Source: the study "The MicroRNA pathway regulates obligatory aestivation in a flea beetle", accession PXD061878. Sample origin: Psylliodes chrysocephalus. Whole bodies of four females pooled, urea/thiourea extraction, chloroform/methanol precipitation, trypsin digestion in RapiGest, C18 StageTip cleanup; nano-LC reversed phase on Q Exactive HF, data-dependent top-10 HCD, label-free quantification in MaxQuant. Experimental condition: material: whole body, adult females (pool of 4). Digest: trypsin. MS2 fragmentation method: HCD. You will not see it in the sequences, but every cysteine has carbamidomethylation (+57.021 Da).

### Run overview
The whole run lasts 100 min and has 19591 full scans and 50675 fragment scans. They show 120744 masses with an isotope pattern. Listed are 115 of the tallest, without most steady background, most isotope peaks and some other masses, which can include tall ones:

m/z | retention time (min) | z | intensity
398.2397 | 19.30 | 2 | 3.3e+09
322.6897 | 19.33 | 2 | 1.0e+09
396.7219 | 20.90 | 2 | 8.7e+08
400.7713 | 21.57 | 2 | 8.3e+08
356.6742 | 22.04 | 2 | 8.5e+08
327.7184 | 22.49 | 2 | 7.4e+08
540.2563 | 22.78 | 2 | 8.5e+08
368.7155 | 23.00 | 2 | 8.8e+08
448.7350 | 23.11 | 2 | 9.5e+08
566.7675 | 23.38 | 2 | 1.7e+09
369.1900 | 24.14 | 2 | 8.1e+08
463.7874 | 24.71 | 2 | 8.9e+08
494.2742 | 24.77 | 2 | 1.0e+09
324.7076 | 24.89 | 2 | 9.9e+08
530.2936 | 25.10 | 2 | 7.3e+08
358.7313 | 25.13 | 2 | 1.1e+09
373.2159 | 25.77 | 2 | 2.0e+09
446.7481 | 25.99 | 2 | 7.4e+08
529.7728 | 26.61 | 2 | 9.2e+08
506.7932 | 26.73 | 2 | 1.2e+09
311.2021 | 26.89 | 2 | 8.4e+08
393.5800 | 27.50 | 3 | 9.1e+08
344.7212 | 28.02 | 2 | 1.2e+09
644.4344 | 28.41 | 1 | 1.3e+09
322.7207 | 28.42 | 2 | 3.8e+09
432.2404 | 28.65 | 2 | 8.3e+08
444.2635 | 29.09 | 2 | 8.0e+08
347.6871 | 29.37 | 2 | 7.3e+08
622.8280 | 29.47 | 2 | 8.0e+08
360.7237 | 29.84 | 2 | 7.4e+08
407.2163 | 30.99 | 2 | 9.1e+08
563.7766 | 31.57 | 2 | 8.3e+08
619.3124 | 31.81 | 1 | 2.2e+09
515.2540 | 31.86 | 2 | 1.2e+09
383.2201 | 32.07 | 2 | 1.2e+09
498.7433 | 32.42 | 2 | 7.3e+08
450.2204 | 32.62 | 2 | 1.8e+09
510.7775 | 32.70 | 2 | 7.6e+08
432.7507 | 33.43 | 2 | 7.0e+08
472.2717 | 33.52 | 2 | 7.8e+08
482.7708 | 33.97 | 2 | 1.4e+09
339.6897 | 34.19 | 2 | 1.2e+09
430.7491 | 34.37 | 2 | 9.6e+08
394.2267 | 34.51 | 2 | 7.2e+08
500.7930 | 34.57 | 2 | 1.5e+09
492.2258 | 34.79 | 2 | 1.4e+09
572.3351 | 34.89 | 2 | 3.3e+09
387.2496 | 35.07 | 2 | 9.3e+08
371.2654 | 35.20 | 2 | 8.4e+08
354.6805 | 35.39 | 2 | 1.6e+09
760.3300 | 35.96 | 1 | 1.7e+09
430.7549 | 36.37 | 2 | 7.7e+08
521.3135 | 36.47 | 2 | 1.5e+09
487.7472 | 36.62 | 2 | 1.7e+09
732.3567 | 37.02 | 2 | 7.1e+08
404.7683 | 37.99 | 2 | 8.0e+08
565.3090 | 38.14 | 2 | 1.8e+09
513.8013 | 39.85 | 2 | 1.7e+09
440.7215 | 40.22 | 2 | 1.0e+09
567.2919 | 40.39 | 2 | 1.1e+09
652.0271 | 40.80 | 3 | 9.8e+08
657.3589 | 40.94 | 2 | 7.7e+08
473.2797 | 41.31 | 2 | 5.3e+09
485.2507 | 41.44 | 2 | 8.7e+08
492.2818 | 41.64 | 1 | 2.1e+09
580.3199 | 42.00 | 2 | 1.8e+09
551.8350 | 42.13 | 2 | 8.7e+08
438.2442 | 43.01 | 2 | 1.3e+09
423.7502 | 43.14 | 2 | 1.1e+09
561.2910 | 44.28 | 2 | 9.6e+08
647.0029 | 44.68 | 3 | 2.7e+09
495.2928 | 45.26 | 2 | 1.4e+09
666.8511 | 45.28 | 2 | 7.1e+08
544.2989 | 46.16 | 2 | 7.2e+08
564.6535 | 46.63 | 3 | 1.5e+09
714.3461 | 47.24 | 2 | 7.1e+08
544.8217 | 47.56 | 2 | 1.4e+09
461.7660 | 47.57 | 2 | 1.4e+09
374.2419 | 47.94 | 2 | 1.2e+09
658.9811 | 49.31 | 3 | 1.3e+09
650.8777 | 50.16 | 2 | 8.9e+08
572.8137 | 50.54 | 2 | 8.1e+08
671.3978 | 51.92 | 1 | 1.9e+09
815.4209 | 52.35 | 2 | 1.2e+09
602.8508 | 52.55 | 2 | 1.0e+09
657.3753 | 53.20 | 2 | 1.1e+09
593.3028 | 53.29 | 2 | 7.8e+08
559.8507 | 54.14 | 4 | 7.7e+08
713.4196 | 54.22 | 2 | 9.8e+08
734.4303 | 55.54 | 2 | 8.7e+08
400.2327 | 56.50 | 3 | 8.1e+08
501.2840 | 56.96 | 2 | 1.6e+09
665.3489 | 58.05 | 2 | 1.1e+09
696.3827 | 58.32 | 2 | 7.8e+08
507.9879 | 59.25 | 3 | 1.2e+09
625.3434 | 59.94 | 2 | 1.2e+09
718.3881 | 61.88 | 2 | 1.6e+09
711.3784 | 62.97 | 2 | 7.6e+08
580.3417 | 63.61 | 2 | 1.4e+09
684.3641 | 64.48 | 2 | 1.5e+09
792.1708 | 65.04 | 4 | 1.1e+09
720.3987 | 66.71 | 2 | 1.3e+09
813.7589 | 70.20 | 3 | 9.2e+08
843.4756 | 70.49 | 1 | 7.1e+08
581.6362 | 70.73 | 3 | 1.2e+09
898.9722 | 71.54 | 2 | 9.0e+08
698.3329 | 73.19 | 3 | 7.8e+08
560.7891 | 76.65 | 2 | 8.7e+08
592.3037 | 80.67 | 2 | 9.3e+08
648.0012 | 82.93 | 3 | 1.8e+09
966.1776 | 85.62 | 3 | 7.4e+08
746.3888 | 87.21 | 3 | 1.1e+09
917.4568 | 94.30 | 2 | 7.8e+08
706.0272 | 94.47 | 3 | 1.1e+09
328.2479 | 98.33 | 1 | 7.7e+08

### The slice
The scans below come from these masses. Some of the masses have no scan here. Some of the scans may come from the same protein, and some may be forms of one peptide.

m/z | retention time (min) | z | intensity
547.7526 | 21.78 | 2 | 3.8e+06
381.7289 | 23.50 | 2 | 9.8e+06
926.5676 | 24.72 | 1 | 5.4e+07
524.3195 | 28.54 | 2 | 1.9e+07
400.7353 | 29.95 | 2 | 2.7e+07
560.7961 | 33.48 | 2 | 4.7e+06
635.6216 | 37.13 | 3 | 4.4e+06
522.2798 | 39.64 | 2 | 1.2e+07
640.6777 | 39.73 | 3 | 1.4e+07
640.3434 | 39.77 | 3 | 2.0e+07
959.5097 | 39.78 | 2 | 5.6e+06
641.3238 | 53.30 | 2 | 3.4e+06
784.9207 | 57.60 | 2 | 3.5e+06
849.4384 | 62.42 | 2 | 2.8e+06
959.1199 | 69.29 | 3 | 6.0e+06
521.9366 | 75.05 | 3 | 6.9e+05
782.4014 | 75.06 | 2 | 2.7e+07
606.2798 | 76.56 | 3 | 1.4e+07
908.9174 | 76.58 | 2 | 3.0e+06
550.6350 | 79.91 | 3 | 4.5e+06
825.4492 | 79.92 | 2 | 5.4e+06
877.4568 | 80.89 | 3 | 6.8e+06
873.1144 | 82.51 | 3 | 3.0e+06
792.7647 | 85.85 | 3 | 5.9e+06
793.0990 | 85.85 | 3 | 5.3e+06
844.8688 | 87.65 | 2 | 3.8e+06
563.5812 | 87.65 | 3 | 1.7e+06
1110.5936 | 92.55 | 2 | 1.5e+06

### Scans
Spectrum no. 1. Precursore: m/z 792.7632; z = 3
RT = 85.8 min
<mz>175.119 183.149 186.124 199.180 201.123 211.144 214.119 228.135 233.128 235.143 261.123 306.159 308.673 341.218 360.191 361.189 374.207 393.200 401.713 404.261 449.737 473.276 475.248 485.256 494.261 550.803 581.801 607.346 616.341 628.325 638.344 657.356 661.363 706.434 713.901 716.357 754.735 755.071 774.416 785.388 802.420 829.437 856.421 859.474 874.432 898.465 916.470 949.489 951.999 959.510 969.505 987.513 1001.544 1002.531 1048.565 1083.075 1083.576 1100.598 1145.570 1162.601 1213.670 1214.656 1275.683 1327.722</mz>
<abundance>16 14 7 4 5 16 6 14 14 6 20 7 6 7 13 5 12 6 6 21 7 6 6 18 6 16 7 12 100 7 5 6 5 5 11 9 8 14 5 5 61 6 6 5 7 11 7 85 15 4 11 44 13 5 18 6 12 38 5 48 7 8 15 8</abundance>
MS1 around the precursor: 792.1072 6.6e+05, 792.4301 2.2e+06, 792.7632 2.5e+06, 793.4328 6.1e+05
Call: IPYVGEGLSALINVFWPDTKR at M+1
Confidence: 0.75
Close rivals: PIYVGEGLSALINVFWPDTKR at M+1 (0.25)
These differ by one swap of neighbours.
Protein: Pesticidal crystal protein domain-containing protein (PSYICH_LOCUS13153, A0A9P0D2R2), if the peptide is right
Peak assignments for the first candidate:
  175.12 y(1)
  183.15 a(2)
  186.12 internal-NV-CO
  201.12 internal-LS
  211.14 b(2)
  214.12 internal-NV
  228.14 internal-IN
  233.13 internal-PY-CO
  261.12 internal-PY
  308.67 y(5)++
  341.22 internal-LIN
  360.19 internal-PYV
  361.19 internal-NVF
  374.21 b(3)
  393.20 y(6)-NH3++
  401.71 y(6)++
  404.26 y(3)
  473.28 b(4)
  475.25 y(7)++
  581.80 y(9)++
  616.34 y(5)
  638.34 y(10)++
  716.36 b(7)
  754.74 y(20)+++
  755.07 y(20)+++ 13C
  785.39 y(6)-NH3
  802.42 y(6)
  829.44 b(8)
  898.47 b(9)-H2O
  916.47 b(9)
  949.49 y(7)
  952.00 y(17)++
  969.51 b(10)-H2O
  987.51 b(10)
  1001.54 y(18)++
  1048.57 y(8)
  1083.08 y(19)++
  1083.58 y(19)++ 13C
  1100.60 b(11)
  1145.57 y(9)-NH3
  1162.60 y(9)
  1213.67 b(12)
  1275.68 y(10)
  1327.72 b(13)

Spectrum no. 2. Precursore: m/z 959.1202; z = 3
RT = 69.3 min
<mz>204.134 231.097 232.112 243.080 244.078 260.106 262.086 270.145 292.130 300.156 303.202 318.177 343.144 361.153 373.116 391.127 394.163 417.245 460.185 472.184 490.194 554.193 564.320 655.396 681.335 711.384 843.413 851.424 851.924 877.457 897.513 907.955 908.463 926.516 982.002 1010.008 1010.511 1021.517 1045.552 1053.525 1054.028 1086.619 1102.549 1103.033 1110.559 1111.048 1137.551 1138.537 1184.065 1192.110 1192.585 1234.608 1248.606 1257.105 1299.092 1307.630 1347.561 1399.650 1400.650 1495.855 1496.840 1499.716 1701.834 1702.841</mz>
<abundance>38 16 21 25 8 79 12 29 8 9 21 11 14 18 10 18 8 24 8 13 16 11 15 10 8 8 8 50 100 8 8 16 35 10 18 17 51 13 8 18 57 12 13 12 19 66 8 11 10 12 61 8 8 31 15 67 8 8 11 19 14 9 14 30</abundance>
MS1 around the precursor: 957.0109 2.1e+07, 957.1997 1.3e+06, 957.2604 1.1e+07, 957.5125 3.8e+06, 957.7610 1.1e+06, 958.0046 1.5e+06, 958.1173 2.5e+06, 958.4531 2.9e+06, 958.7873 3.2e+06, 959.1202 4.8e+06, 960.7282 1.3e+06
Call: VCTEYN[Deamidated]SGFLPQSRPDYFFFNVGK at M+2
Confidence: 0.85
Close rivals: VCTEYNSGFLPQSRPDYFFFNVGK at M+3 (0.05)
Either deamidation, or the instrument picked a heavier isotope.
Protein: Pesticidal crystal protein domain-containing protein (PSYICH_LOCUS13153, A0A9P0D2R2)
Peak assignments for the first candidate:
  204.13 y(2)
  231.10 internal-TE
  232.11 a(2)
  260.11 b(2)
  262.09 internal-CT
  292.13 internal-SGF
  303.20 y(3)
  343.14 b(3)-H2O
  361.15 b(3)
  373.12 internal-CTE-H2O
  391.13 internal-CTE
  394.16 internal-TEY
  417.25 y(4)
  472.18 b(4)-H2O
  490.19 b(4)
  554.19 internal-CTEY
  564.32 y(5)
  681.34 internal-PQSRPD
  711.38 y(6)
  851.42 y(14)++
  851.92 y(14)++ 13C
  907.96 y(15)++
  908.46 y(15)++ 13C
  1010.01 y(17)++
  1010.51 y(17)++ 13C
  1021.52 y(8)
  1053.53 y(18)++
  1054.03 y(18)++ 13C
  1111.05 y(19)++
  1184.07 y(20)-NH3++
  1192.59 y(20)++
  1257.11 y(21)++
  1299.09 y(22)-NH3++
  1307.63 y(22)++
  1701.83 y(14)
  1702.84 y(14) 13C

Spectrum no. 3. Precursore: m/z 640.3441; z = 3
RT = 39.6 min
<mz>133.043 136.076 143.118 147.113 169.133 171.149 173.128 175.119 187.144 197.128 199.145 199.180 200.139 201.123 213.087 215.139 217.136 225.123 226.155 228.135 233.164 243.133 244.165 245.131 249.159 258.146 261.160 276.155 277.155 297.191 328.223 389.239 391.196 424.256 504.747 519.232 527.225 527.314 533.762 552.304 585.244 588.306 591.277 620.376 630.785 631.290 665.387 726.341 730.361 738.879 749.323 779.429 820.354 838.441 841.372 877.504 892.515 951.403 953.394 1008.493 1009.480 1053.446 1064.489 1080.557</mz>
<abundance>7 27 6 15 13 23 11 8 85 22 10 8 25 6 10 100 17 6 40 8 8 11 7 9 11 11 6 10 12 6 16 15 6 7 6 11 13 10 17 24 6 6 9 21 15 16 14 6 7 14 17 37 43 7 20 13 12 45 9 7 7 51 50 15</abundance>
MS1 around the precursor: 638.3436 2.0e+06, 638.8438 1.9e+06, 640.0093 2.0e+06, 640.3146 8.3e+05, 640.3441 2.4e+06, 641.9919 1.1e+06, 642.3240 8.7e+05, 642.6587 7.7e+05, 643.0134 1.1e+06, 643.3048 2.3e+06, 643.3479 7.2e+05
Call: EIAKPVCNNLNIYLEK at M+1
Confidence: 0.99
Protein: Seminal fluid protein (PSYICH_LOCUS14423, A0A9P0D7P9)
Peak assignments:
  133.04 imm. C(cam)
  136.08 imm. Y
  147.11 y(1)
  215.14 a(2)
  225.12 b(2)-H2O
  243.13 b(2)
  258.15 y(2)-H2O
  261.16 b(5)-H2O++
  276.16 y(2)
  297.19 internal-AKP
  389.24 y(3)
  391.20 b(7)-NH3++
  424.26 b(4)-H2O
  504.75 b(9)-H2O++
  552.30 y(4)
  585.24 internal-PVCNN
  620.38 b(6)-H2O
  665.39 y(5)
  730.36 y(12)-NH3++
  738.88 y(12)++
  779.43 y(6)
  838.44 y(14)++
  892.52 y(7)
  1008.49 b(9)-H2O
  1009.48 b(9)-NH3

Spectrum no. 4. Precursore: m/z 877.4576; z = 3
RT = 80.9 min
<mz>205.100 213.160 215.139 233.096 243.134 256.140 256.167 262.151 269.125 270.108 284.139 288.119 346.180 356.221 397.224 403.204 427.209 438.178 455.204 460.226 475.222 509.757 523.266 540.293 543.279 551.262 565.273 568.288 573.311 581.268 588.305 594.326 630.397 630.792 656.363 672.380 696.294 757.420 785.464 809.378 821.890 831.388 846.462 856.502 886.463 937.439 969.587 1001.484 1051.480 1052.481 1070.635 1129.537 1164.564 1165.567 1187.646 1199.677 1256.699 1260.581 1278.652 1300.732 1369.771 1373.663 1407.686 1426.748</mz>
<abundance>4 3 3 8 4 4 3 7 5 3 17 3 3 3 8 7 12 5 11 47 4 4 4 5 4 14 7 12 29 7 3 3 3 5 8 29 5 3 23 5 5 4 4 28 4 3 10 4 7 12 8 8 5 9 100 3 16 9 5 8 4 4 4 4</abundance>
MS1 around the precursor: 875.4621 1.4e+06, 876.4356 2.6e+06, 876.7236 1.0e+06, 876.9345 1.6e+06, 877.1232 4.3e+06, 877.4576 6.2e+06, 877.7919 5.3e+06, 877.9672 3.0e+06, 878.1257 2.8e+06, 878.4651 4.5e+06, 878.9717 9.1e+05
Call: VADKELTEDQMIGETLALVLGNNR at M+1
Confidence: 0.99
Protein: GPR158/179 extracellular domain-containing protein (PSYICH_LOCUS106, A0A9P0CJJ7)
Peak assignments:
  213.16 internal-LV
  215.14 internal-LT
  243.13 internal-EL
  270.11 internal-GET-H2O
  288.12 internal-GET
  403.20 y(3)
  460.23 y(4)
  543.28 b(5)
  565.27 b(10)++
  573.31 y(5)
  630.79 b(11)++
  656.36 b(6)
  672.38 y(6)
  785.46 y(7)
  821.89 b(15)-H2O++
  856.50 y(8)
  969.59 y(9)
  1001.48 b(9)
  1070.64 y(10)
  1129.54 b(10)
  1199.68 y(11)
  1256.70 y(12)
  1260.58 b(11)
  1369.77 y(13)
  1373.66 b(12)

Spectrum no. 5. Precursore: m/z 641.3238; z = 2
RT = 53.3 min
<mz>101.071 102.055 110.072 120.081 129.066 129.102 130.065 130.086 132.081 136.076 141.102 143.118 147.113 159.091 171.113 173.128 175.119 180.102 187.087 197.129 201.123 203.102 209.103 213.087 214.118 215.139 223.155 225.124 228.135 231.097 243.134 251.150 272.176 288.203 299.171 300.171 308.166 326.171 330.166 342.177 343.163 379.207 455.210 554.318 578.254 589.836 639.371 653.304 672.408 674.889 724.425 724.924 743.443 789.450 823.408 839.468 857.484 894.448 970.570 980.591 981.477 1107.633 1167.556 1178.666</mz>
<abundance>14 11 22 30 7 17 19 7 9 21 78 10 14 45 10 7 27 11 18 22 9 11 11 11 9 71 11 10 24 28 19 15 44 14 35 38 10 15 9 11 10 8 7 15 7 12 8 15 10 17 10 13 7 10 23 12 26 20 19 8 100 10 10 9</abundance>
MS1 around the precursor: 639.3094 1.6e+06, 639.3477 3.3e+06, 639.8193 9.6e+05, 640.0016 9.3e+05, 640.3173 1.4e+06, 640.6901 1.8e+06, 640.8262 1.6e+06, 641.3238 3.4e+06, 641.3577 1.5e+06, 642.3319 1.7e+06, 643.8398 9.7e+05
Call: IWSAGIYWER at M+1
Confidence: 0.99
Protein: GPR158/179 extracellular domain-containing protein (PSYICH_LOCUS106, A0A9P0CJJ7)
Peak assignments:
  102.06 imm. E
  136.08 imm. Y
  159.09 imm. W
  175.12 y(1)
  272.18 a(2)
  300.17 b(2)
  653.30 y(4)
  823.41 y(6)
  894.45 y(7)
  981.48 y(8)
  1167.56 y(9)

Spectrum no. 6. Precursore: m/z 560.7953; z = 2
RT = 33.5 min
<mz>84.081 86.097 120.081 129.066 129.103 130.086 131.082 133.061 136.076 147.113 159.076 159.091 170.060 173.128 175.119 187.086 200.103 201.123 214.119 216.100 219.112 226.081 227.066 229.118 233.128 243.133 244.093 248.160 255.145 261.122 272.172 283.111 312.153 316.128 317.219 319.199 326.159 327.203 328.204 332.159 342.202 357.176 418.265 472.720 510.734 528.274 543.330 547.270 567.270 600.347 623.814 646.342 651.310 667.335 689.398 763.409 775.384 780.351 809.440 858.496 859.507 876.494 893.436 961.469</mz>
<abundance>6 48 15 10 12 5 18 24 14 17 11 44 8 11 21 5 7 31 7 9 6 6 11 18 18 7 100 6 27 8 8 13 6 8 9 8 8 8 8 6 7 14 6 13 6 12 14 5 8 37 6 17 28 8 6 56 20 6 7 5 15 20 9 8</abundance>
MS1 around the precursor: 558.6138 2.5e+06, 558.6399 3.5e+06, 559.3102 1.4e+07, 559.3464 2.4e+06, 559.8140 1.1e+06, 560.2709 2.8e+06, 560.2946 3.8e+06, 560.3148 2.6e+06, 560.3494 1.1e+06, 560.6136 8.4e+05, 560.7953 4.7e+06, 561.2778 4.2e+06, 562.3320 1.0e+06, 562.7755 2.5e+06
Call: DQIYGPASLR at M+1
Confidence: 0.99
Protein: GPR158/179 extracellular domain-containing protein (PSYICH_LOCUS106, A0A9P0CJJ7)
Peak assignments:
  86.10 imm. L/I
  136.08 imm. Y
  175.12 y(1)
  216.10 a(2)
  226.08 b(2)-H2O
  227.07 b(2)-NH3
  244.09 b(2)
  357.18 b(3)
  543.33 y(5)
  600.35 y(6)
  763.41 y(7)
  876.49 y(8)

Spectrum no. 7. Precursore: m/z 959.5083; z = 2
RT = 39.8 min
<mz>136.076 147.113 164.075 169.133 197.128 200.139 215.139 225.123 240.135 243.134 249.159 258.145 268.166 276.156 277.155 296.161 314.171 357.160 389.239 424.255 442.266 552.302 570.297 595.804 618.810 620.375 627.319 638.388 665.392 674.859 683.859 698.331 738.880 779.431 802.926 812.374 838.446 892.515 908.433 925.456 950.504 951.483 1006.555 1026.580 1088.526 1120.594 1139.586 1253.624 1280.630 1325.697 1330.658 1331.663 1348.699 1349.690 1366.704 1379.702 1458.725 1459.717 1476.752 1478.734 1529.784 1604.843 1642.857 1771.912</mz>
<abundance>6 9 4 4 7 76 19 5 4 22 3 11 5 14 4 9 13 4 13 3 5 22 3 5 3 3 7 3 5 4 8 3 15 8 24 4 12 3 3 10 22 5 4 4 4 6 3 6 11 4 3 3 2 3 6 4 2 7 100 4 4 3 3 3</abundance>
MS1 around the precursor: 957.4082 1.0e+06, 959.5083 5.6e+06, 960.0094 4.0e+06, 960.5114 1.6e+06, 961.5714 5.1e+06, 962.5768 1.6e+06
Call: EIAKPVCNNLNIYLEK
Confidence: 0.99
Protein: Seminal fluid protein (PSYICH_LOCUS14423, A0A9P0D7P9)
Peak assignments:
  136.08 imm. Y
  147.11 y(1)
  169.13 internal-PV-CO
  197.13 internal-PV
  200.14 internal-AK
  215.14 a(2)
  225.12 b(2)-H2O
  243.13 b(2)
  249.16 internal-IY-CO
  258.15 y(2)-H2O
  276.16 y(2)
  277.16 internal-IY
  296.16 b(3)-H2O
  314.17 b(3)
  357.16 internal-PVC
  389.24 y(3)
  424.26 b(4)-H2O
  442.27 b(4)
  552.30 y(4)
  570.30 b(10)++
  618.81 b(11)-NH3++
  620.38 b(6)-H2O
  627.32 b(11)++
  638.39 b(6)
  665.39 y(5)
  674.86 b(12)-H2O++
  683.86 b(12)++
  698.33 internal-PVCNNL
  738.88 y(12)++
  779.43 y(6)
  802.93 y(13)++
  838.45 y(14)++
  892.52 y(7)
  950.50 p-H2O++
  1006.56 y(8)
  1120.59 y(9)
  1139.59 b(10)
  1253.62 b(11)
  1280.63 y(10)
  1348.70 b(12)-H2O
  1349.69 b(12)-NH3
  1366.70 b(12)
  1379.70 y(11)
  1459.72 y(12)-NH3
  1476.75 y(12)
  1529.78 b(13)
  1604.84 y(13)
  1642.86 b(14)
  1771.91 b(15)

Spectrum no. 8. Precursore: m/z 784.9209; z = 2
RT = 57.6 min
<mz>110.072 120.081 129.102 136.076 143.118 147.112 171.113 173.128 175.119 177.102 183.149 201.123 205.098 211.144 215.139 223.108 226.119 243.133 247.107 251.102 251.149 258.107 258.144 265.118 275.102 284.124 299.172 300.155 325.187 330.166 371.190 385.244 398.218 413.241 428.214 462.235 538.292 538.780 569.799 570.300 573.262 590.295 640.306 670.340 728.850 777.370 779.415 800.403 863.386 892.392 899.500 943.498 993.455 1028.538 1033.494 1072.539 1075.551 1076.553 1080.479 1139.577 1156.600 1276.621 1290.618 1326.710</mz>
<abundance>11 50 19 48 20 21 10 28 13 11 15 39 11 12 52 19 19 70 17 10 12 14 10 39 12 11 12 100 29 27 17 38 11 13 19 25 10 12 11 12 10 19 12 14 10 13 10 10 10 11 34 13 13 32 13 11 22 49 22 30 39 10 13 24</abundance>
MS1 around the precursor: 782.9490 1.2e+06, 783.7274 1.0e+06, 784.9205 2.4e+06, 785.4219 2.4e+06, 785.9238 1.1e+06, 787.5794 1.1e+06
Call: IEGIQELPVQWEK
Confidence: 0.99
Protein: GPR158/179 extracellular domain-containing protein (PSYICH_LOCUS106, A0A9P0CJJ7)
Peak assignments:
  129.10 y(1)-H2O
  147.11 y(1)
  215.14 a(2)
  243.13 b(2)
  258.14 y(2)-H2O
  299.17 internal-GIQ
  300.16 b(3)
  325.19 internal-PVQ
  371.19 internal-IQE
  385.24 a(4)
  413.24 b(4)
  428.21 internal-EGIQ
  462.24 y(3)
  569.80 y(9)-H2O++
  570.30 y(9)-H2O++ 13C
  573.26 y(4)-NH3
  590.30 y(4)
  640.31 internal-PVQWE
  670.34 b(6)
  899.50 y(7)
  1028.54 y(8)
  1139.58 y(9)-NH3
  1156.60 y(9)
  1326.71 y(11)

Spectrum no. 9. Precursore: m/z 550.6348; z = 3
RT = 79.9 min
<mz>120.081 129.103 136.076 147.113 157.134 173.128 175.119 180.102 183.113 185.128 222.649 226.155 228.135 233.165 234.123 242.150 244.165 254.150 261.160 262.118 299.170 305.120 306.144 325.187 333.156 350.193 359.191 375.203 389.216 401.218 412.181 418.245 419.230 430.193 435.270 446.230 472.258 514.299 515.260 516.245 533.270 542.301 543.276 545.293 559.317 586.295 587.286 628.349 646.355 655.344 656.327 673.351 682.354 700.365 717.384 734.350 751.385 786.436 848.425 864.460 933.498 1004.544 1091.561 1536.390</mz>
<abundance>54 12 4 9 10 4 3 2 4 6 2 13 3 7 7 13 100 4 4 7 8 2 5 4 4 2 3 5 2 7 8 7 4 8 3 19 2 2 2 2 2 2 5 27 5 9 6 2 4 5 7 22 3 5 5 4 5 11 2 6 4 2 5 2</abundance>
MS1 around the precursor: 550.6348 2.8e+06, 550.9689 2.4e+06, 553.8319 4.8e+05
Call: LANFISAFLQVSDPK
Confidence: 0.99
Protein: GPR158/179 extracellular domain-containing protein (PSYICH_LOCUS106, A0A9P0CJJ7)
Peak assignments:
  120.08 imm. F
  129.10 y(1)-H2O
  147.11 y(1)
  157.13 a(2)
  180.10 y(3)++
  185.13 b(2)
  226.16 y(2)-H2O
  228.14 internal-QV
  233.17 internal-FI-CO
  234.12 internal-NF-CO
  242.15 internal-LQ
  244.17 y(2)
  261.16 internal-FI
  262.12 internal-NF
  299.17 b(3)
  306.14 internal-SAF
  333.16 internal-ANF
  359.19 y(3)
  375.20 internal-NFI
  389.22 internal-FLQ
  419.23 internal-FISA
  430.19 internal-QVSD
  446.23 y(4)
  542.30 b(5)-NH3
  545.29 y(5)
  559.32 b(5)
  628.35 b(6)-H2O
  646.36 b(6)
  655.34 y(6)-H2O
  656.33 y(6)-NH3
  673.35 y(6)
  700.37 b(7)-NH3
  717.38 b(7)
  786.44 y(7)
  864.46 b(8)
  933.50 y(8)
  1004.54 y(9)
  1091.56 y(10)

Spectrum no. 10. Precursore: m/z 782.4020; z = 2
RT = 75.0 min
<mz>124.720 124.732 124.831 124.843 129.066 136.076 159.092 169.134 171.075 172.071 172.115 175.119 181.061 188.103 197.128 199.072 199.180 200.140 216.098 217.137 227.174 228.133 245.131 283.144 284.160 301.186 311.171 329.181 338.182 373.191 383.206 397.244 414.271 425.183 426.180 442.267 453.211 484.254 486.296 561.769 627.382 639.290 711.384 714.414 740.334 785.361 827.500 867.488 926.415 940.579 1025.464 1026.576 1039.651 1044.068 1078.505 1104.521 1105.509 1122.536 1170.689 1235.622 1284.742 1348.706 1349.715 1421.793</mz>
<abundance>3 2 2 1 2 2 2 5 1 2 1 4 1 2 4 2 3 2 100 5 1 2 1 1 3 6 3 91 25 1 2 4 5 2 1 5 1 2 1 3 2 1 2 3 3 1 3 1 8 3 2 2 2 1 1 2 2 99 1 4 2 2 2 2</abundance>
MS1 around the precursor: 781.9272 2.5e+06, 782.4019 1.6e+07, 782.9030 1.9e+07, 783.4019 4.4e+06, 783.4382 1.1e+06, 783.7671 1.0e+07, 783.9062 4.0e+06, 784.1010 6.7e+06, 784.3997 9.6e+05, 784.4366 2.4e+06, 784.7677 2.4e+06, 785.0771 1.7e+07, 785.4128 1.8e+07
Call: TNLIPVWTWDYR
Confidence: 0.99
Protein: Seminal fluid protein (PSYICH_LOCUS14423, A0A9P0D7P9)
Peak assignments:
  136.08 imm. Y
  159.09 imm. W
  169.13 internal-PV-CO
  175.12 y(1)
  188.10 a(2)
  197.13 internal-PV
  199.07 b(2)-NH3
  199.18 internal-LI-CO
  200.14 internal-NL-CO
  216.10 b(2)
  227.17 internal-LI
  228.13 internal-NL
  301.19 a(3)
  311.17 b(3)-H2O
  329.18 b(3)
  338.18 y(2)
  383.21 internal-PVW
  414.27 a(4)
  442.27 b(4)
  453.21 y(3)
  484.25 internal-PVWT
  561.77 y(8)++
  639.29 y(4)
  740.33 y(5)
  785.36 internal-PVWTWD
  926.42 y(6)
  1104.52 y(8)-H2O
  1105.51 y(8)-NH3
  1122.54 y(8)
  1235.62 y(9)
  1348.71 y(10)
  1349.72 y(10) 13C

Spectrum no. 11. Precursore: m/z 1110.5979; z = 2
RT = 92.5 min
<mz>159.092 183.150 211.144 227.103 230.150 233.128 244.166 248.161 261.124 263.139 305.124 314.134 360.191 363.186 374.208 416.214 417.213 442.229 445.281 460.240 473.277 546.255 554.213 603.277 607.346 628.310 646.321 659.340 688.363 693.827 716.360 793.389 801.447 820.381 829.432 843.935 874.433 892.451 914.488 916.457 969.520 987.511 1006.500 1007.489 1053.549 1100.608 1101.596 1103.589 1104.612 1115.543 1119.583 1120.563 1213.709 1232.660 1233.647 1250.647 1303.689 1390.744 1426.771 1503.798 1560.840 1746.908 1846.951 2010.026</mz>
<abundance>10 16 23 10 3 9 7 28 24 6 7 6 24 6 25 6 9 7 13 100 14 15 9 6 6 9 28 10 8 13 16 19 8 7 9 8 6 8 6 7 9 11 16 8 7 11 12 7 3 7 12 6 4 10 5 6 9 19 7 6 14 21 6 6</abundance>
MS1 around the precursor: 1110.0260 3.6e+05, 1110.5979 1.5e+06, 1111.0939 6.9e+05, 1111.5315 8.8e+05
Call: IPYVGEGLSALINVFWPDTK at M+1
Confidence: 0.99
Protein: Pesticidal crystal protein domain-containing protein (PSYICH_LOCUS13153, A0A9P0D2R2)
Peak assignments:
  159.09 imm. W
  183.15 a(2)
  211.14 b(2)
  230.15 y(2)-H2O
  233.13 internal-PY-CO
  248.16 y(2)
  261.12 internal-PY
  263.14 internal-YV
  314.13 internal-PDT
  360.19 internal-PYV
  363.19 y(3)
  374.21 b(3)
  417.21 internal-PYVG
  442.23 y(4)-H2O
  445.28 a(4)
  460.24 y(4)
  473.28 b(4)
  546.26 internal-PYVGE
  603.28 internal-PYVGEG
  628.31 y(5)-H2O
  646.32 y(5)
  659.34 b(6)
  688.36 a(7)
  716.36 b(7)
  793.39 y(6)
  874.43 y(7)-H2O
  892.45 y(7)
  914.49 y(17)-H2O++
  987.51 b(10)
  1006.50 y(8)
  1053.55 y(19)++
  1100.61 b(11)
  1119.58 y(9)
  1232.66 y(10)
  1303.69 y(11)
  1390.74 y(12)
  1503.80 y(13)
  1560.84 y(14)
  1746.91 y(16)

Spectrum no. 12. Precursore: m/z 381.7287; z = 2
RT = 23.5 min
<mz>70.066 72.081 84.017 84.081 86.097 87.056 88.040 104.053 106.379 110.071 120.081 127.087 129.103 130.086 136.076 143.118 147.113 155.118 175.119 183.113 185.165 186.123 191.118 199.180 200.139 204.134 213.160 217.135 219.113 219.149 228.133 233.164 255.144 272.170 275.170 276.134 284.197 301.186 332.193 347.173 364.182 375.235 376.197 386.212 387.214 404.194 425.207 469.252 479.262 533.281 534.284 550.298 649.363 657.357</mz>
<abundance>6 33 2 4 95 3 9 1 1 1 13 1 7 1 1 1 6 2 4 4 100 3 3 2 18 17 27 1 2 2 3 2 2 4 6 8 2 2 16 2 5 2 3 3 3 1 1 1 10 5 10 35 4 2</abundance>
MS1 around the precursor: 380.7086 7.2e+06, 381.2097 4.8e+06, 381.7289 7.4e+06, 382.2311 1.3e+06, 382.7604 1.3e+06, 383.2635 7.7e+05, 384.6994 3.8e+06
Call: LVAFGAGK
Confidence: 0.99
Protein: Pesticidal crystal protein domain-containing protein (PSYICH_LOCUS13153, A0A9P0D2R2)
Peak assignments:
  72.08 imm. V
  84.08 imm. K-NH3
  86.10 imm. L/I
  120.08 imm. F
  129.10 y(1)-H2O
  130.09 y(1)-NH3
  147.11 y(1)
  185.17 a(2)
  186.12 y(2)-H2O
  191.12 internal-AF-CO
  204.13 y(2)
  213.16 b(2)
  219.11 internal-AF
  275.17 y(3)
  276.13 internal-AFG
  284.20 b(3)
  332.19 y(4)
  347.17 internal-AFGA
  479.26 y(5)
  550.30 y(6)
  649.36 y(7)

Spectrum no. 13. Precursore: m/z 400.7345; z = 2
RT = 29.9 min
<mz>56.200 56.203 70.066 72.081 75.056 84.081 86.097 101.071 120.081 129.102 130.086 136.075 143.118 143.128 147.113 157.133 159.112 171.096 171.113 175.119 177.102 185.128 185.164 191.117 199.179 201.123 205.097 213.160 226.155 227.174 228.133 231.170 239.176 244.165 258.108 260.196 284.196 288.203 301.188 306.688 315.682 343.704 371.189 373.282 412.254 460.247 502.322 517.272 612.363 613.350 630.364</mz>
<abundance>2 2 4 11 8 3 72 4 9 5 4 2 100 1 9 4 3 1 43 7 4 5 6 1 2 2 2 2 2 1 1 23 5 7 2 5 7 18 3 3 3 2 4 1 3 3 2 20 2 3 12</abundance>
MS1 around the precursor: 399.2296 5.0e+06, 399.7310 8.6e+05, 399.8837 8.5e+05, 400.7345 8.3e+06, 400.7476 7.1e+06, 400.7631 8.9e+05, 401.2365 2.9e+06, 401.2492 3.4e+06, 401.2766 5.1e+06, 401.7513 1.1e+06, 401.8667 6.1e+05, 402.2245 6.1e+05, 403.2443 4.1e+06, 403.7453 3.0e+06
Call: GILGGDLR
Confidence: 0.60
Protein: Pesticidal crystal protein domain-containing protein (PSYICH_LOCUS13153, A0A9P0D2R2), if the peptide is right
Peak assignments:
  86.10 imm. L/I
  143.12 a(2)
  171.11 b(2)
  175.12 y(1)
  199.18 internal-IL-CO
  227.17 internal-IL
  228.13 internal-LGG
  284.20 b(3)
  288.20 y(2)
  315.68 y(6)++
  460.25 y(4)
  517.27 y(5)
  630.36 y(6)

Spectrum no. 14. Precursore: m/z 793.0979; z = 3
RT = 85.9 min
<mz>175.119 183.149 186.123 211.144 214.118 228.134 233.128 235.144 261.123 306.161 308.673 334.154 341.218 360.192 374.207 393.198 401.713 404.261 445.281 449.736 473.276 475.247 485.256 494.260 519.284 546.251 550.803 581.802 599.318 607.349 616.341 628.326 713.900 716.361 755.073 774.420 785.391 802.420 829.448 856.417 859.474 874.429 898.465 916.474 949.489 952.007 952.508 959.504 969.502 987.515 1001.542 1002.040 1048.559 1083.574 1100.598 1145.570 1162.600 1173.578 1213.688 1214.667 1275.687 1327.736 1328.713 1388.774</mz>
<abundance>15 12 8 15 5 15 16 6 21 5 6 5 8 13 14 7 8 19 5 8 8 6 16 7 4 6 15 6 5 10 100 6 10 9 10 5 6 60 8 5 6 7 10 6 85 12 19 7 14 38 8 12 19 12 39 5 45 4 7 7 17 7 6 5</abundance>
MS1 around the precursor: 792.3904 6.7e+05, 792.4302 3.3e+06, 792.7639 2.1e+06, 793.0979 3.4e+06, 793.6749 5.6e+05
Call: IPYVGEGLSALINVFWPDTKR at M+2
Confidence: 0.75
Close rivals: PIYVGEGLSALINVFWPDTKR at M+2 (0.20)
These differ by one swap of neighbours.
Protein: Pesticidal crystal protein domain-containing protein (PSYICH_LOCUS13153, A0A9P0D2R2), if the peptide is right
Peak assignments for the first candidate:
  175.12 y(1)
  183.15 a(2)
  186.12 internal-NV-CO
  211.14 b(2)
  214.12 internal-NV
  228.13 internal-IN
  233.13 internal-PY-CO
  261.12 internal-PY
  306.16 internal-FW-CO
  308.67 y(5)++
  334.15 internal-FW
  341.22 internal-LIN
  360.19 internal-PYV
  374.21 b(3)
  393.20 y(6)-NH3++
  401.71 y(6)++
  404.26 y(3)
  445.28 a(4)
  473.28 b(4)
  475.25 y(7)++
  519.28 y(4)
  581.80 y(9)++
  599.32 y(5)-NH3
  616.34 y(5)
  716.36 b(7)
  785.39 y(6)-NH3
  802.42 y(6)
  829.45 b(8)
  898.47 b(9)-H2O
  916.47 b(9)
  949.49 y(7)
  952.01 y(17)++
  952.51 y(17)++ 13C
  969.50 b(10)-H2O
  987.52 b(10)
  1001.54 y(18)++
  1002.04 y(18)++ 13C
  1048.56 y(8)
  1100.60 b(11)
  1145.57 y(9)-NH3
  1162.60 y(9)
  1213.69 b(12)
  1275.69 y(10)
  1327.74 b(13)
  1388.77 y(11)

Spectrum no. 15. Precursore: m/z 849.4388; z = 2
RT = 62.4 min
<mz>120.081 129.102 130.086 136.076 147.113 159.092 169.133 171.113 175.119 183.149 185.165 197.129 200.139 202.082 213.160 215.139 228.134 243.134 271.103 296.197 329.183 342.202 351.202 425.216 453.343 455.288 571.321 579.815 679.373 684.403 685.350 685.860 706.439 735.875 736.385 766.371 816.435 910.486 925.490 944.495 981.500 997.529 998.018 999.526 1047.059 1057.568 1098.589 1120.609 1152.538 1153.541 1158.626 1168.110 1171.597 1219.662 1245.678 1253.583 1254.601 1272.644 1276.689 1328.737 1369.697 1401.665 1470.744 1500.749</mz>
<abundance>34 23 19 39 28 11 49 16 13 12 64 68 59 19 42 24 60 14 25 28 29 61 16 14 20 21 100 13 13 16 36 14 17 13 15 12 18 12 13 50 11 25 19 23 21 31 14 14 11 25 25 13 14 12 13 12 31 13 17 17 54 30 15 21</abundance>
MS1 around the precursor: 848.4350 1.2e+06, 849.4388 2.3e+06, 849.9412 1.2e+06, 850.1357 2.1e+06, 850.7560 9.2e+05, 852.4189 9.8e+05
Call: NITPTNFDSVTFTLK
Confidence: 0.99
Protein: Peroxisomal membrane protein PEX16 (PSYICH_LOCUS7549, A0A9P0CV84)
Peak assignments:
  120.08 imm. F
  129.10 y(1)-H2O
  130.09 y(1)-NH3
  147.11 y(1)
  200.14 a(2)
  228.13 b(2)
  329.18 b(3)
  685.35 y(12)++
  735.88 y(13)++
  910.49 y(8)
  1171.60 y(10)
  1272.64 y(11)
  1369.70 y(12)
  1470.74 y(13)
Further peaks fit a co-eluting peptide: LVEIVGSHDLGVGITLGAHQSIGFK (3+), giving b(2) 213.16, b(3) 342.20, y(3) 351.20, b(4) 455.29, y(6) 679.37, y(7) 816.44, y(9) 944.50, y(11) 1158.63, b(12) 1219.66, b(13) 1276.69, y(13) 1328.74

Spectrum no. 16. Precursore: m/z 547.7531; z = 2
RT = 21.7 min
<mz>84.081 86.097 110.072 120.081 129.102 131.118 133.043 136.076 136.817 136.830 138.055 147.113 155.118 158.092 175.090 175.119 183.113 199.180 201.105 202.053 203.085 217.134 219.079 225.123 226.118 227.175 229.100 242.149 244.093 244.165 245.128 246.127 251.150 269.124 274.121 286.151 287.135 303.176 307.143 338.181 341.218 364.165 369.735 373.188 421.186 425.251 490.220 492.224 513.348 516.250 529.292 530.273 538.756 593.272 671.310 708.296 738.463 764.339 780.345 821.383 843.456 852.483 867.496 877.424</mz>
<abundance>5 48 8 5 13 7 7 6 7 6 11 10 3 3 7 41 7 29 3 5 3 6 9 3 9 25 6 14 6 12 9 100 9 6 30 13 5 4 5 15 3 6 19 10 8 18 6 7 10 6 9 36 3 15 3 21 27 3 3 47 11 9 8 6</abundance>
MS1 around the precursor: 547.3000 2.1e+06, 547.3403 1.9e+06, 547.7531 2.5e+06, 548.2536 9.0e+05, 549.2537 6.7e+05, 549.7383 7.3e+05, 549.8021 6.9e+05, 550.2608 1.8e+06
Call: CILDTAGGCK
Confidence: 0.99
Protein: Seminal fluid protein (PSYICH_LOCUS14423, A0A9P0D7P9)
Peak assignments:
  84.08 imm. K-NH3
  86.10 imm. L/I
  129.10 y(1)-H2O
  133.04 a(1)
  147.11 y(1)
  246.13 a(2)
  274.12 b(2)
  287.14 internal-TAGG
  307.14 y(2)
  364.17 y(3)
  421.19 y(4)
  492.22 y(5)
  593.27 y(6)
  708.30 y(7)
  821.38 y(8)

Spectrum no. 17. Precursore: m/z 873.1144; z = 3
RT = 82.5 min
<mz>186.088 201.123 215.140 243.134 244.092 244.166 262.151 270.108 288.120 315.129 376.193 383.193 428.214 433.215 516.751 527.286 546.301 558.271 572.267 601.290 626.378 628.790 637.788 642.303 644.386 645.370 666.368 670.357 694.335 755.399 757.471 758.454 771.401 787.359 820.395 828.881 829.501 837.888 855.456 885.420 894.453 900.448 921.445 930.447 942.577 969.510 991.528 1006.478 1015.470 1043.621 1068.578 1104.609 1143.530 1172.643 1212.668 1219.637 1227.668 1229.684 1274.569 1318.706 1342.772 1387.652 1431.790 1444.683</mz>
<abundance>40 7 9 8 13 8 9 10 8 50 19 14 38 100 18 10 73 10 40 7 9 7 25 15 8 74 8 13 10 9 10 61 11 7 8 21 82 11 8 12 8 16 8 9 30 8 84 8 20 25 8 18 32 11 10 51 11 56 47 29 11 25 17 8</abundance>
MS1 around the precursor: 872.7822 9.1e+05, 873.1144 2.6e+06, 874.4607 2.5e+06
Call: VADRDLTEDQMIGETLALVLGNSR at M+1
Confidence: 0.99
Protein: a variant or close relative of GPR158/179 extracellular domain-containing protein (PSYICH_LOCUS106, A0A9P0CJJ7)
Peak assignments:
  215.14 internal-LT
  244.09 internal-DQ
  262.15 y(2)
  270.11 internal-GET-H2O
  288.12 internal-GET
  376.19 y(3)
  433.22 y(4)
  546.30 y(5)
  572.27 b(10)++
  628.79 b(11)-H2O++
  637.79 b(11)++
  645.37 y(6)
  670.36 b(6)
  694.34 b(12)++
  758.45 y(7)
  771.40 b(7)
  787.36 b(14)++
  828.88 b(15)-H2O++
  829.50 y(8)
  837.89 b(15)++
  885.42 b(16)-H2O++
  900.45 b(8)
  921.45 b(17)-NH3++
  942.58 y(9)
  1015.47 b(9)
  1043.62 y(10)
  1143.53 b(10)
  1212.67 y(12)-NH3
  1229.68 y(12)
  1274.57 b(11)
  1342.77 y(13)
  1387.65 b(12)
  1444.68 b(13)

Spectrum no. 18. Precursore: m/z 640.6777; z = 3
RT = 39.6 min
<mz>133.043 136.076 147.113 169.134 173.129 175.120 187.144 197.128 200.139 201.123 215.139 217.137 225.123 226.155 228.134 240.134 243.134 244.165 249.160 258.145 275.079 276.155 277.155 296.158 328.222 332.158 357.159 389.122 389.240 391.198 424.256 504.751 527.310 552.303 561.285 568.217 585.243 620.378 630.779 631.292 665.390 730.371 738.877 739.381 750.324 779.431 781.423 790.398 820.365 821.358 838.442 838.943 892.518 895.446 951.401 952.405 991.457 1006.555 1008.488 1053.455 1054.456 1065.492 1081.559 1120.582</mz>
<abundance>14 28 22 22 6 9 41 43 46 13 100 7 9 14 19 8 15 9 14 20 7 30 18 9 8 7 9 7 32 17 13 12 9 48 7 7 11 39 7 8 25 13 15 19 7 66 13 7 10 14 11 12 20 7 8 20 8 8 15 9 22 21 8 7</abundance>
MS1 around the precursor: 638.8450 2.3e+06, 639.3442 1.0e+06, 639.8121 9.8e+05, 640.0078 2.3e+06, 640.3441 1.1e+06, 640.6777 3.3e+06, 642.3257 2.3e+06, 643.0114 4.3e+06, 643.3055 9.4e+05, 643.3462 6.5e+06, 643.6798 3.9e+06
Call: EIAKPVCNNLNIYLEK at M+2
Confidence: 0.99
Protein: Seminal fluid protein (PSYICH_LOCUS14423, A0A9P0D7P9)
Peak assignments:
  133.04 imm. C(cam)
  136.08 imm. Y
  147.11 y(1)
  169.13 internal-PV-CO
  197.13 internal-PV
  200.14 internal-AK
  215.14 a(2)
  225.12 b(2)-H2O
  226.16 internal-KP
  228.13 internal-NL
  243.13 b(2)
  249.16 internal-IY-CO
  258.15 y(2)-H2O
  275.08 internal-CN
  276.16 y(2)
  277.16 internal-IY
  296.16 b(3)-H2O
  357.16 internal-PVC
  389.12 internal-CNN
  389.24 y(3)
  391.20 b(7)-NH3++
  424.26 b(4)-H2O
  504.75 b(9)-H2O++
  552.30 y(4)
  561.29 b(10)-H2O++
  585.24 internal-PVCNN
  620.38 b(6)-H2O
  665.39 y(5)
  730.37 y(12)-NH3++
  738.88 y(12)++
  739.38 y(12)++ 13C
  779.43 y(6)
  838.44 y(14)++
  838.94 y(14)++ 13C
  892.52 y(7)
  895.45 b(8)-NH3
  1006.56 y(8)
  1008.49 b(9)-H2O

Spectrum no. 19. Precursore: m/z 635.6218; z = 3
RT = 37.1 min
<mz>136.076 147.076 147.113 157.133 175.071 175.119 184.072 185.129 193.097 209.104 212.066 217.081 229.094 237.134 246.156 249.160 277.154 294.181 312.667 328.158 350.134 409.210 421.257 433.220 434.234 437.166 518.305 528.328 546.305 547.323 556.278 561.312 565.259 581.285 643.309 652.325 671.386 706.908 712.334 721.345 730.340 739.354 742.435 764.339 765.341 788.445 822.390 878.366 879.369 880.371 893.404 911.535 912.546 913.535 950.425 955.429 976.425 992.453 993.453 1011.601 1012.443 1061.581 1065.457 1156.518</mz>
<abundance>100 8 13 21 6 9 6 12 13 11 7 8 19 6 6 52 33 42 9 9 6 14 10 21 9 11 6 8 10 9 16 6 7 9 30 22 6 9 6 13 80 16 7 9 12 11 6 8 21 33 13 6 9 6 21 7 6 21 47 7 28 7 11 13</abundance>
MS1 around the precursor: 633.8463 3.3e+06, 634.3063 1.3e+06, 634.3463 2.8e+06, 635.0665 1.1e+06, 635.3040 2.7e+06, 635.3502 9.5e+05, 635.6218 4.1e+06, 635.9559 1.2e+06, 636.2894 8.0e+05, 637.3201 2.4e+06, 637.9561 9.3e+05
Call: ALVHCASTDGYSSFDFK
Confidence: 0.99
Protein: Pesticidal crystal protein domain-containing protein (PSYICH_LOCUS13153, A0A9P0D2R2)
Peak assignments:
  136.08 imm. Y
  147.08 internal-SS-CO
  147.11 y(1)
  157.13 a(2)
  175.07 internal-SS
  185.13 b(2)
  217.08 internal-TD
  237.13 internal-VH
  277.15 y(2)-NH3
  294.18 y(2)
  350.13 internal-SFD
  409.21 y(3)
  421.26 b(4)
  437.17 internal-TDGY
  556.28 y(4)
  581.29 b(5)
  643.31 y(5)
  652.33 b(6)
  712.33 y(6)-H2O
  721.35 b(7)-H2O
  730.34 y(6)
  739.35 b(7)
  822.39 b(8)-H2O
  893.40 y(7)
  950.43 y(8)
  955.43 b(9)
  1012.44 b(10)
  1065.46 y(9)

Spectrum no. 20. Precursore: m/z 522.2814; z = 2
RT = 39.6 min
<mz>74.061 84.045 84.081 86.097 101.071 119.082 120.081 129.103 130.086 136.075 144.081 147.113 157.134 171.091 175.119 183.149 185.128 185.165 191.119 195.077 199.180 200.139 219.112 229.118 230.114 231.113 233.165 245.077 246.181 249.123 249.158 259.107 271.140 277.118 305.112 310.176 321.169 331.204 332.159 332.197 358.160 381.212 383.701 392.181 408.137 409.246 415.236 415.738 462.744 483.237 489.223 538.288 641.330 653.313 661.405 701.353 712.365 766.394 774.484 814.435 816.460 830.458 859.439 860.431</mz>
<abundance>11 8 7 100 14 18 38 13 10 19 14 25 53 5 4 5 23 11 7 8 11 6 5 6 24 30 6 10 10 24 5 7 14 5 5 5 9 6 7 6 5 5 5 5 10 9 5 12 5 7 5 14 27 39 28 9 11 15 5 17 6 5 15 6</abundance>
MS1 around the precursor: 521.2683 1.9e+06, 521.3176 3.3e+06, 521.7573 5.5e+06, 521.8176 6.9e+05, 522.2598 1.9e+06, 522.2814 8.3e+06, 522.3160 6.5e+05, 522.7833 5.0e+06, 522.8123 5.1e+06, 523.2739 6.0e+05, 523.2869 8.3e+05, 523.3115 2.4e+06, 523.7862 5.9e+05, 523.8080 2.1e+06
Call: ALFAPYAYK
Confidence: 0.99
Protein: GPR158/179 extracellular domain-containing protein (PSYICH_LOCUS106, A0A9P0CJJ7)
Peak assignments:
  84.08 imm. K-NH3
  86.10 imm. L/I
  120.08 imm. F
  129.10 y(1)-H2O
  130.09 y(1)-NH3
  136.08 imm. Y
  147.11 y(1)
  157.13 a(2)
  185.13 b(2)
  310.18 y(2)
  321.17 y(5)++
  332.16 internal-APY
  332.20 b(3)
  381.21 y(3)
  641.33 y(5)
  712.37 y(6)
  859.44 y(7)

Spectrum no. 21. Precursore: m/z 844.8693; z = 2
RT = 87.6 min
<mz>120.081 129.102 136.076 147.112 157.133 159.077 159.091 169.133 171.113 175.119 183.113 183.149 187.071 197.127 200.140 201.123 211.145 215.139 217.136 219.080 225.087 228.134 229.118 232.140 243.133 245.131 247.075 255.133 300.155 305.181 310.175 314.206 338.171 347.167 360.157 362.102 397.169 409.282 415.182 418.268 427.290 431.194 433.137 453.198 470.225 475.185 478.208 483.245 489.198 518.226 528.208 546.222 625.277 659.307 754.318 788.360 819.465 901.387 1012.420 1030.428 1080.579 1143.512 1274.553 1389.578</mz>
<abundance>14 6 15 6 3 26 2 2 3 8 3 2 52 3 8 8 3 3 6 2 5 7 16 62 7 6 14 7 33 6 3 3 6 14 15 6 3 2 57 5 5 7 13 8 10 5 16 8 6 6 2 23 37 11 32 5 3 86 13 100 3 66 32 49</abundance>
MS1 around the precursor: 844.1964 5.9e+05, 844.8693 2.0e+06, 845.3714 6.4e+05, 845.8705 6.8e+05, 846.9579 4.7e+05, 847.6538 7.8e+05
Call: DALDMLEFEFMDGR
Confidence: 0.99
Protein: Pesticidal crystal protein domain-containing protein (PSYICH_LOCUS13153, A0A9P0D2R2)
Peak assignments:
  120.08 imm. F
  159.08 a(2)
  175.12 y(1)
  187.07 b(2)
  201.12 internal-LD-CO
  215.14 internal-LE-CO
  217.14 internal-ML-CO
  219.08 internal-DM-CO
  229.12 internal-LD
  232.14 y(2)
  243.13 internal-LE
  245.13 internal-ML
  247.08 internal-DM
  300.16 b(3)
  347.17 y(3)
  360.16 internal-LDM
  397.17 b(4)-H2O
  415.18 b(4)
  431.19 internal-ALDM
  478.21 y(4)
  489.20 internal-DMLE
  518.23 a(5)
  528.21 b(5)-H2O
  546.22 b(5)
  625.28 y(5)
  659.31 b(6)
  754.32 y(6)
  901.39 y(7)
  1012.42 y(8)-H2O
  1030.43 y(8)
  1143.51 y(9)
  1274.55 y(10)
  1389.58 y(11)

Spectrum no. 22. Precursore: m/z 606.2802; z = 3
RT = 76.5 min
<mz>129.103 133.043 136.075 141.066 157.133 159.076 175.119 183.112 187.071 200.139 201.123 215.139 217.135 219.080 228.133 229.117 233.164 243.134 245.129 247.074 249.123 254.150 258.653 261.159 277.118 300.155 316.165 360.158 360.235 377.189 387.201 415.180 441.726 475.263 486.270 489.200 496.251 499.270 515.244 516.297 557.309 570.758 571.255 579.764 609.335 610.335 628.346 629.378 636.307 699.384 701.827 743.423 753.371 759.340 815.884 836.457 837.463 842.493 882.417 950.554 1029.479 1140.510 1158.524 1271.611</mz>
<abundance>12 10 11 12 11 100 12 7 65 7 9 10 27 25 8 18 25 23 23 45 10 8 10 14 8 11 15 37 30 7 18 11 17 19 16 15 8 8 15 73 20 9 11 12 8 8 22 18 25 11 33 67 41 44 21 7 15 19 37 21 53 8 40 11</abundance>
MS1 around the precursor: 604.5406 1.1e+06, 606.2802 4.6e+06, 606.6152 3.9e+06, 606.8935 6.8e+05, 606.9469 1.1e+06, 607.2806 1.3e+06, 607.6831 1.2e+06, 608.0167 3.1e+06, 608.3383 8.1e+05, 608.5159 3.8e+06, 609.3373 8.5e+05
Against scan 21, the neutral mass is about 128.09 Da heavier. Shared peaks include that scan's b(2), b(3) and b(4). Moved by the same mass: that scan's y(2) to 360.24 (y(3) here), y(3) to 475.26 (y(4) here), y(5) to 753.37 (y(6) here), y(6) to 882.42 (y(7) here), y(7) to 1029.48 (y(8) here).
Call: DALDMLEFEFMDGRK
Confidence: 0.99
Protein: Pesticidal crystal protein domain-containing protein (PSYICH_LOCUS13153, A0A9P0D2R2)
Peak assignments:
  129.10 y(1)-H2O
  159.08 a(2)
  187.07 b(2)
  201.12 internal-LD-CO
  215.14 internal-LE-CO
  217.14 internal-ML-CO
  219.08 internal-DM-CO
  229.12 internal-LD
  243.13 internal-LE
  245.13 internal-ML
  247.07 internal-DM
  249.12 internal-EF-CO
  277.12 internal-EF
  300.16 b(3)
  360.16 internal-LDM
  360.24 y(3)
  377.19 y(6)++
  415.18 b(4)
  475.26 y(4)
  489.20 internal-DMLE
  515.24 y(8)++
  570.76 y(9)-H2O++
  571.26 y(9)-NH3++
  579.76 y(9)++
  636.31 y(10)++
  701.83 y(11)++
  753.37 y(6)
  759.34 y(12)++
  815.88 y(13)++
  882.42 y(7)
  1029.48 y(8)
  1140.51 y(9)-H2O
  1158.52 y(9)
  1271.61 y(10)

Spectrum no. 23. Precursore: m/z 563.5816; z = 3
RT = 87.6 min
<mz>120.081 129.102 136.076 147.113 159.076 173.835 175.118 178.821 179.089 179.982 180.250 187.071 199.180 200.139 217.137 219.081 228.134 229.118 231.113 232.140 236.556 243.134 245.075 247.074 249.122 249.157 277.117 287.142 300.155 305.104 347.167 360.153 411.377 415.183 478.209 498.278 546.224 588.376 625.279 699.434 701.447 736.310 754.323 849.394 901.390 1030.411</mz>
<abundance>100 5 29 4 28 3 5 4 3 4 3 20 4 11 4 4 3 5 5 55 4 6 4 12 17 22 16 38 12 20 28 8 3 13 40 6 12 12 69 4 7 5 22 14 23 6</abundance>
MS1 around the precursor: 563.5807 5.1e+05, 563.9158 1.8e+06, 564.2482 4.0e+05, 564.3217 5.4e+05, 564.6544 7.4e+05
Same neutral mass as scan 21, in a different charge state and at about the same time. Recurring here: that scan's b(5), y(1), y(2), y(3), y(4), y(5), y(6) and y(7).
Call: DALDMLEFEFMDGR
Confidence: 0.99
Protein: Pesticidal crystal protein domain-containing protein (PSYICH_LOCUS13153, A0A9P0D2R2)
Peak assignments:
  120.08 imm. F
  159.08 a(2)
  175.12 y(1)
  187.07 b(2)
  219.08 internal-DM-CO
  229.12 internal-LD
  232.14 y(2)
  243.13 internal-LE
  247.07 internal-DM
  249.12 internal-EF-CO
  277.12 internal-EF
  300.16 b(3)
  347.17 y(3)
  415.18 b(4)
  478.21 y(4)
  546.22 b(5)
  625.28 y(5)
  736.31 y(6)-H2O
  754.32 y(6)
  901.39 y(7)

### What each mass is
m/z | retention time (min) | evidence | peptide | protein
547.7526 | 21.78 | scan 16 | CILDTAGGCK | Seminal fluid protein (A0A9P0D7P9)
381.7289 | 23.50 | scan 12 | LVAFGAGK | Pesticidal crystal protein domain-containing protein (A0A9P0D2R2)
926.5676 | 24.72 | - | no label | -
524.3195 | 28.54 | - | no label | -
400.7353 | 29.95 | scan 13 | GILGGDLR (uncertain) | Pesticidal crystal protein domain-containing protein (A0A9P0D2R2), if the peptide is right
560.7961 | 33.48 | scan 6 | DQIYGPASLR at M+1 | GPR158/179 extracellular domain-containing protein (A0A9P0CJJ7)
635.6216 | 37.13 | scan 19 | ALVHCASTDGYSSFDFK | Pesticidal crystal protein domain-containing protein (A0A9P0D2R2)
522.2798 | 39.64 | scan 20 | ALFAPYAYK | GPR158/179 extracellular domain-containing protein (A0A9P0CJJ7)
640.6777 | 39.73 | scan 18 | EIAKPVCNNLNIYLEK at M+2 | Seminal fluid protein (A0A9P0D7P9)
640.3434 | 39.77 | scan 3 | EIAKPVCNNLNIYLEK at M+1 | Seminal fluid protein (A0A9P0D7P9)
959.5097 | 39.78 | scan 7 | EIAKPVCNNLNIYLEK | Seminal fluid protein (A0A9P0D7P9)
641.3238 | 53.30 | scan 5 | IWSAGIYWER at M+1 | GPR158/179 extracellular domain-containing protein (A0A9P0CJJ7)
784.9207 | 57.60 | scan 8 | IEGIQELPVQWEK | GPR158/179 extracellular domain-containing protein (A0A9P0CJJ7)
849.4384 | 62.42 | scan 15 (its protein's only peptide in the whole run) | NITPTNFDSVTFTLK | Peroxisomal membrane protein PEX16 (A0A9P0CV84) (rests on one peptide)
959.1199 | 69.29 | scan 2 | VCTEYN[Deamidated]SGFLPQSRPDYFFFNVGK at M+2 | Pesticidal crystal protein domain-containing protein (A0A9P0D2R2)
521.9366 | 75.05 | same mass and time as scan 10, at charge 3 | TNLIPVWTWDYR | Seminal fluid protein (A0A9P0D7P9)
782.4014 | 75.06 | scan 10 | TNLIPVWTWDYR | Seminal fluid protein (A0A9P0D7P9)
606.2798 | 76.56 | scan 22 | DALDMLEFEFMDGRK | Pesticidal crystal protein domain-containing protein (A0A9P0D2R2)
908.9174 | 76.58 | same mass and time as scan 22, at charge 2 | DALDMLEFEFMDGRK | Pesticidal crystal protein domain-containing protein (A0A9P0D2R2)
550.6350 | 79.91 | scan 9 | LANFISAFLQVSDPK | GPR158/179 extracellular domain-containing protein (A0A9P0CJJ7)
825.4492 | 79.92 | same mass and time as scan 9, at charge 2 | LANFISAFLQVSDPK | GPR158/179 extracellular domain-containing protein (A0A9P0CJJ7)
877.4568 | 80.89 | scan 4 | VADKELTEDQMIGETLALVLGNNR at M+1 | GPR158/179 extracellular domain-containing protein (A0A9P0CJJ7)
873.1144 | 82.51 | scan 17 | VADRDLTEDQMIGETLALVLGNSR at M+1 | a variant or close relative of GPR158/179 extracellular domain-containing protein (A0A9P0CJJ7)
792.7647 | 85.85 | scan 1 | IPYVGEGLSALINVFWPDTKR at M+1 (uncertain) | Pesticidal crystal protein domain-containing protein (A0A9P0D2R2), if the peptide is right
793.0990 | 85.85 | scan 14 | IPYVGEGLSALINVFWPDTKR at M+2 (uncertain) | Pesticidal crystal protein domain-containing protein (A0A9P0D2R2), if the peptide is right
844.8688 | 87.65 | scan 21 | DALDMLEFEFMDGR | Pesticidal crystal protein domain-containing protein (A0A9P0D2R2)
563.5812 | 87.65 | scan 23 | DALDMLEFEFMDGR | Pesticidal crystal protein domain-containing protein (A0A9P0D2R2)
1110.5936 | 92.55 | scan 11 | IPYVGEGLSALINVFWPDTK at M+1 | Pesticidal crystal protein domain-containing protein (A0A9P0D2R2)

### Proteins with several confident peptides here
- Scans 2, 11, 12, 19, 21, 22 and 23: 6 peptides of Pesticidal crystal protein domain-containing protein (PSYICH_LOCUS13153, A0A9P0D2R2). These scans cover residues 18-41, 95-111, 128-155 and 454-468 of its 520 residues. Scans 1, 13 and 14 may belong here too.
- Scans 3, 7, 10, 16 and 18: 3 peptides of Seminal fluid protein (PSYICH_LOCUS14423, A0A9P0D7P9). These scans cover residues 50-61, 65-74 and 88-103 of its 117 residues.
- Scans 4, 5, 6, 8, 9, 17 and 20: 7 peptides of GPR158/179 extracellular domain-containing protein (PSYICH_LOCUS106, A0A9P0CJJ7) or of its close relatives.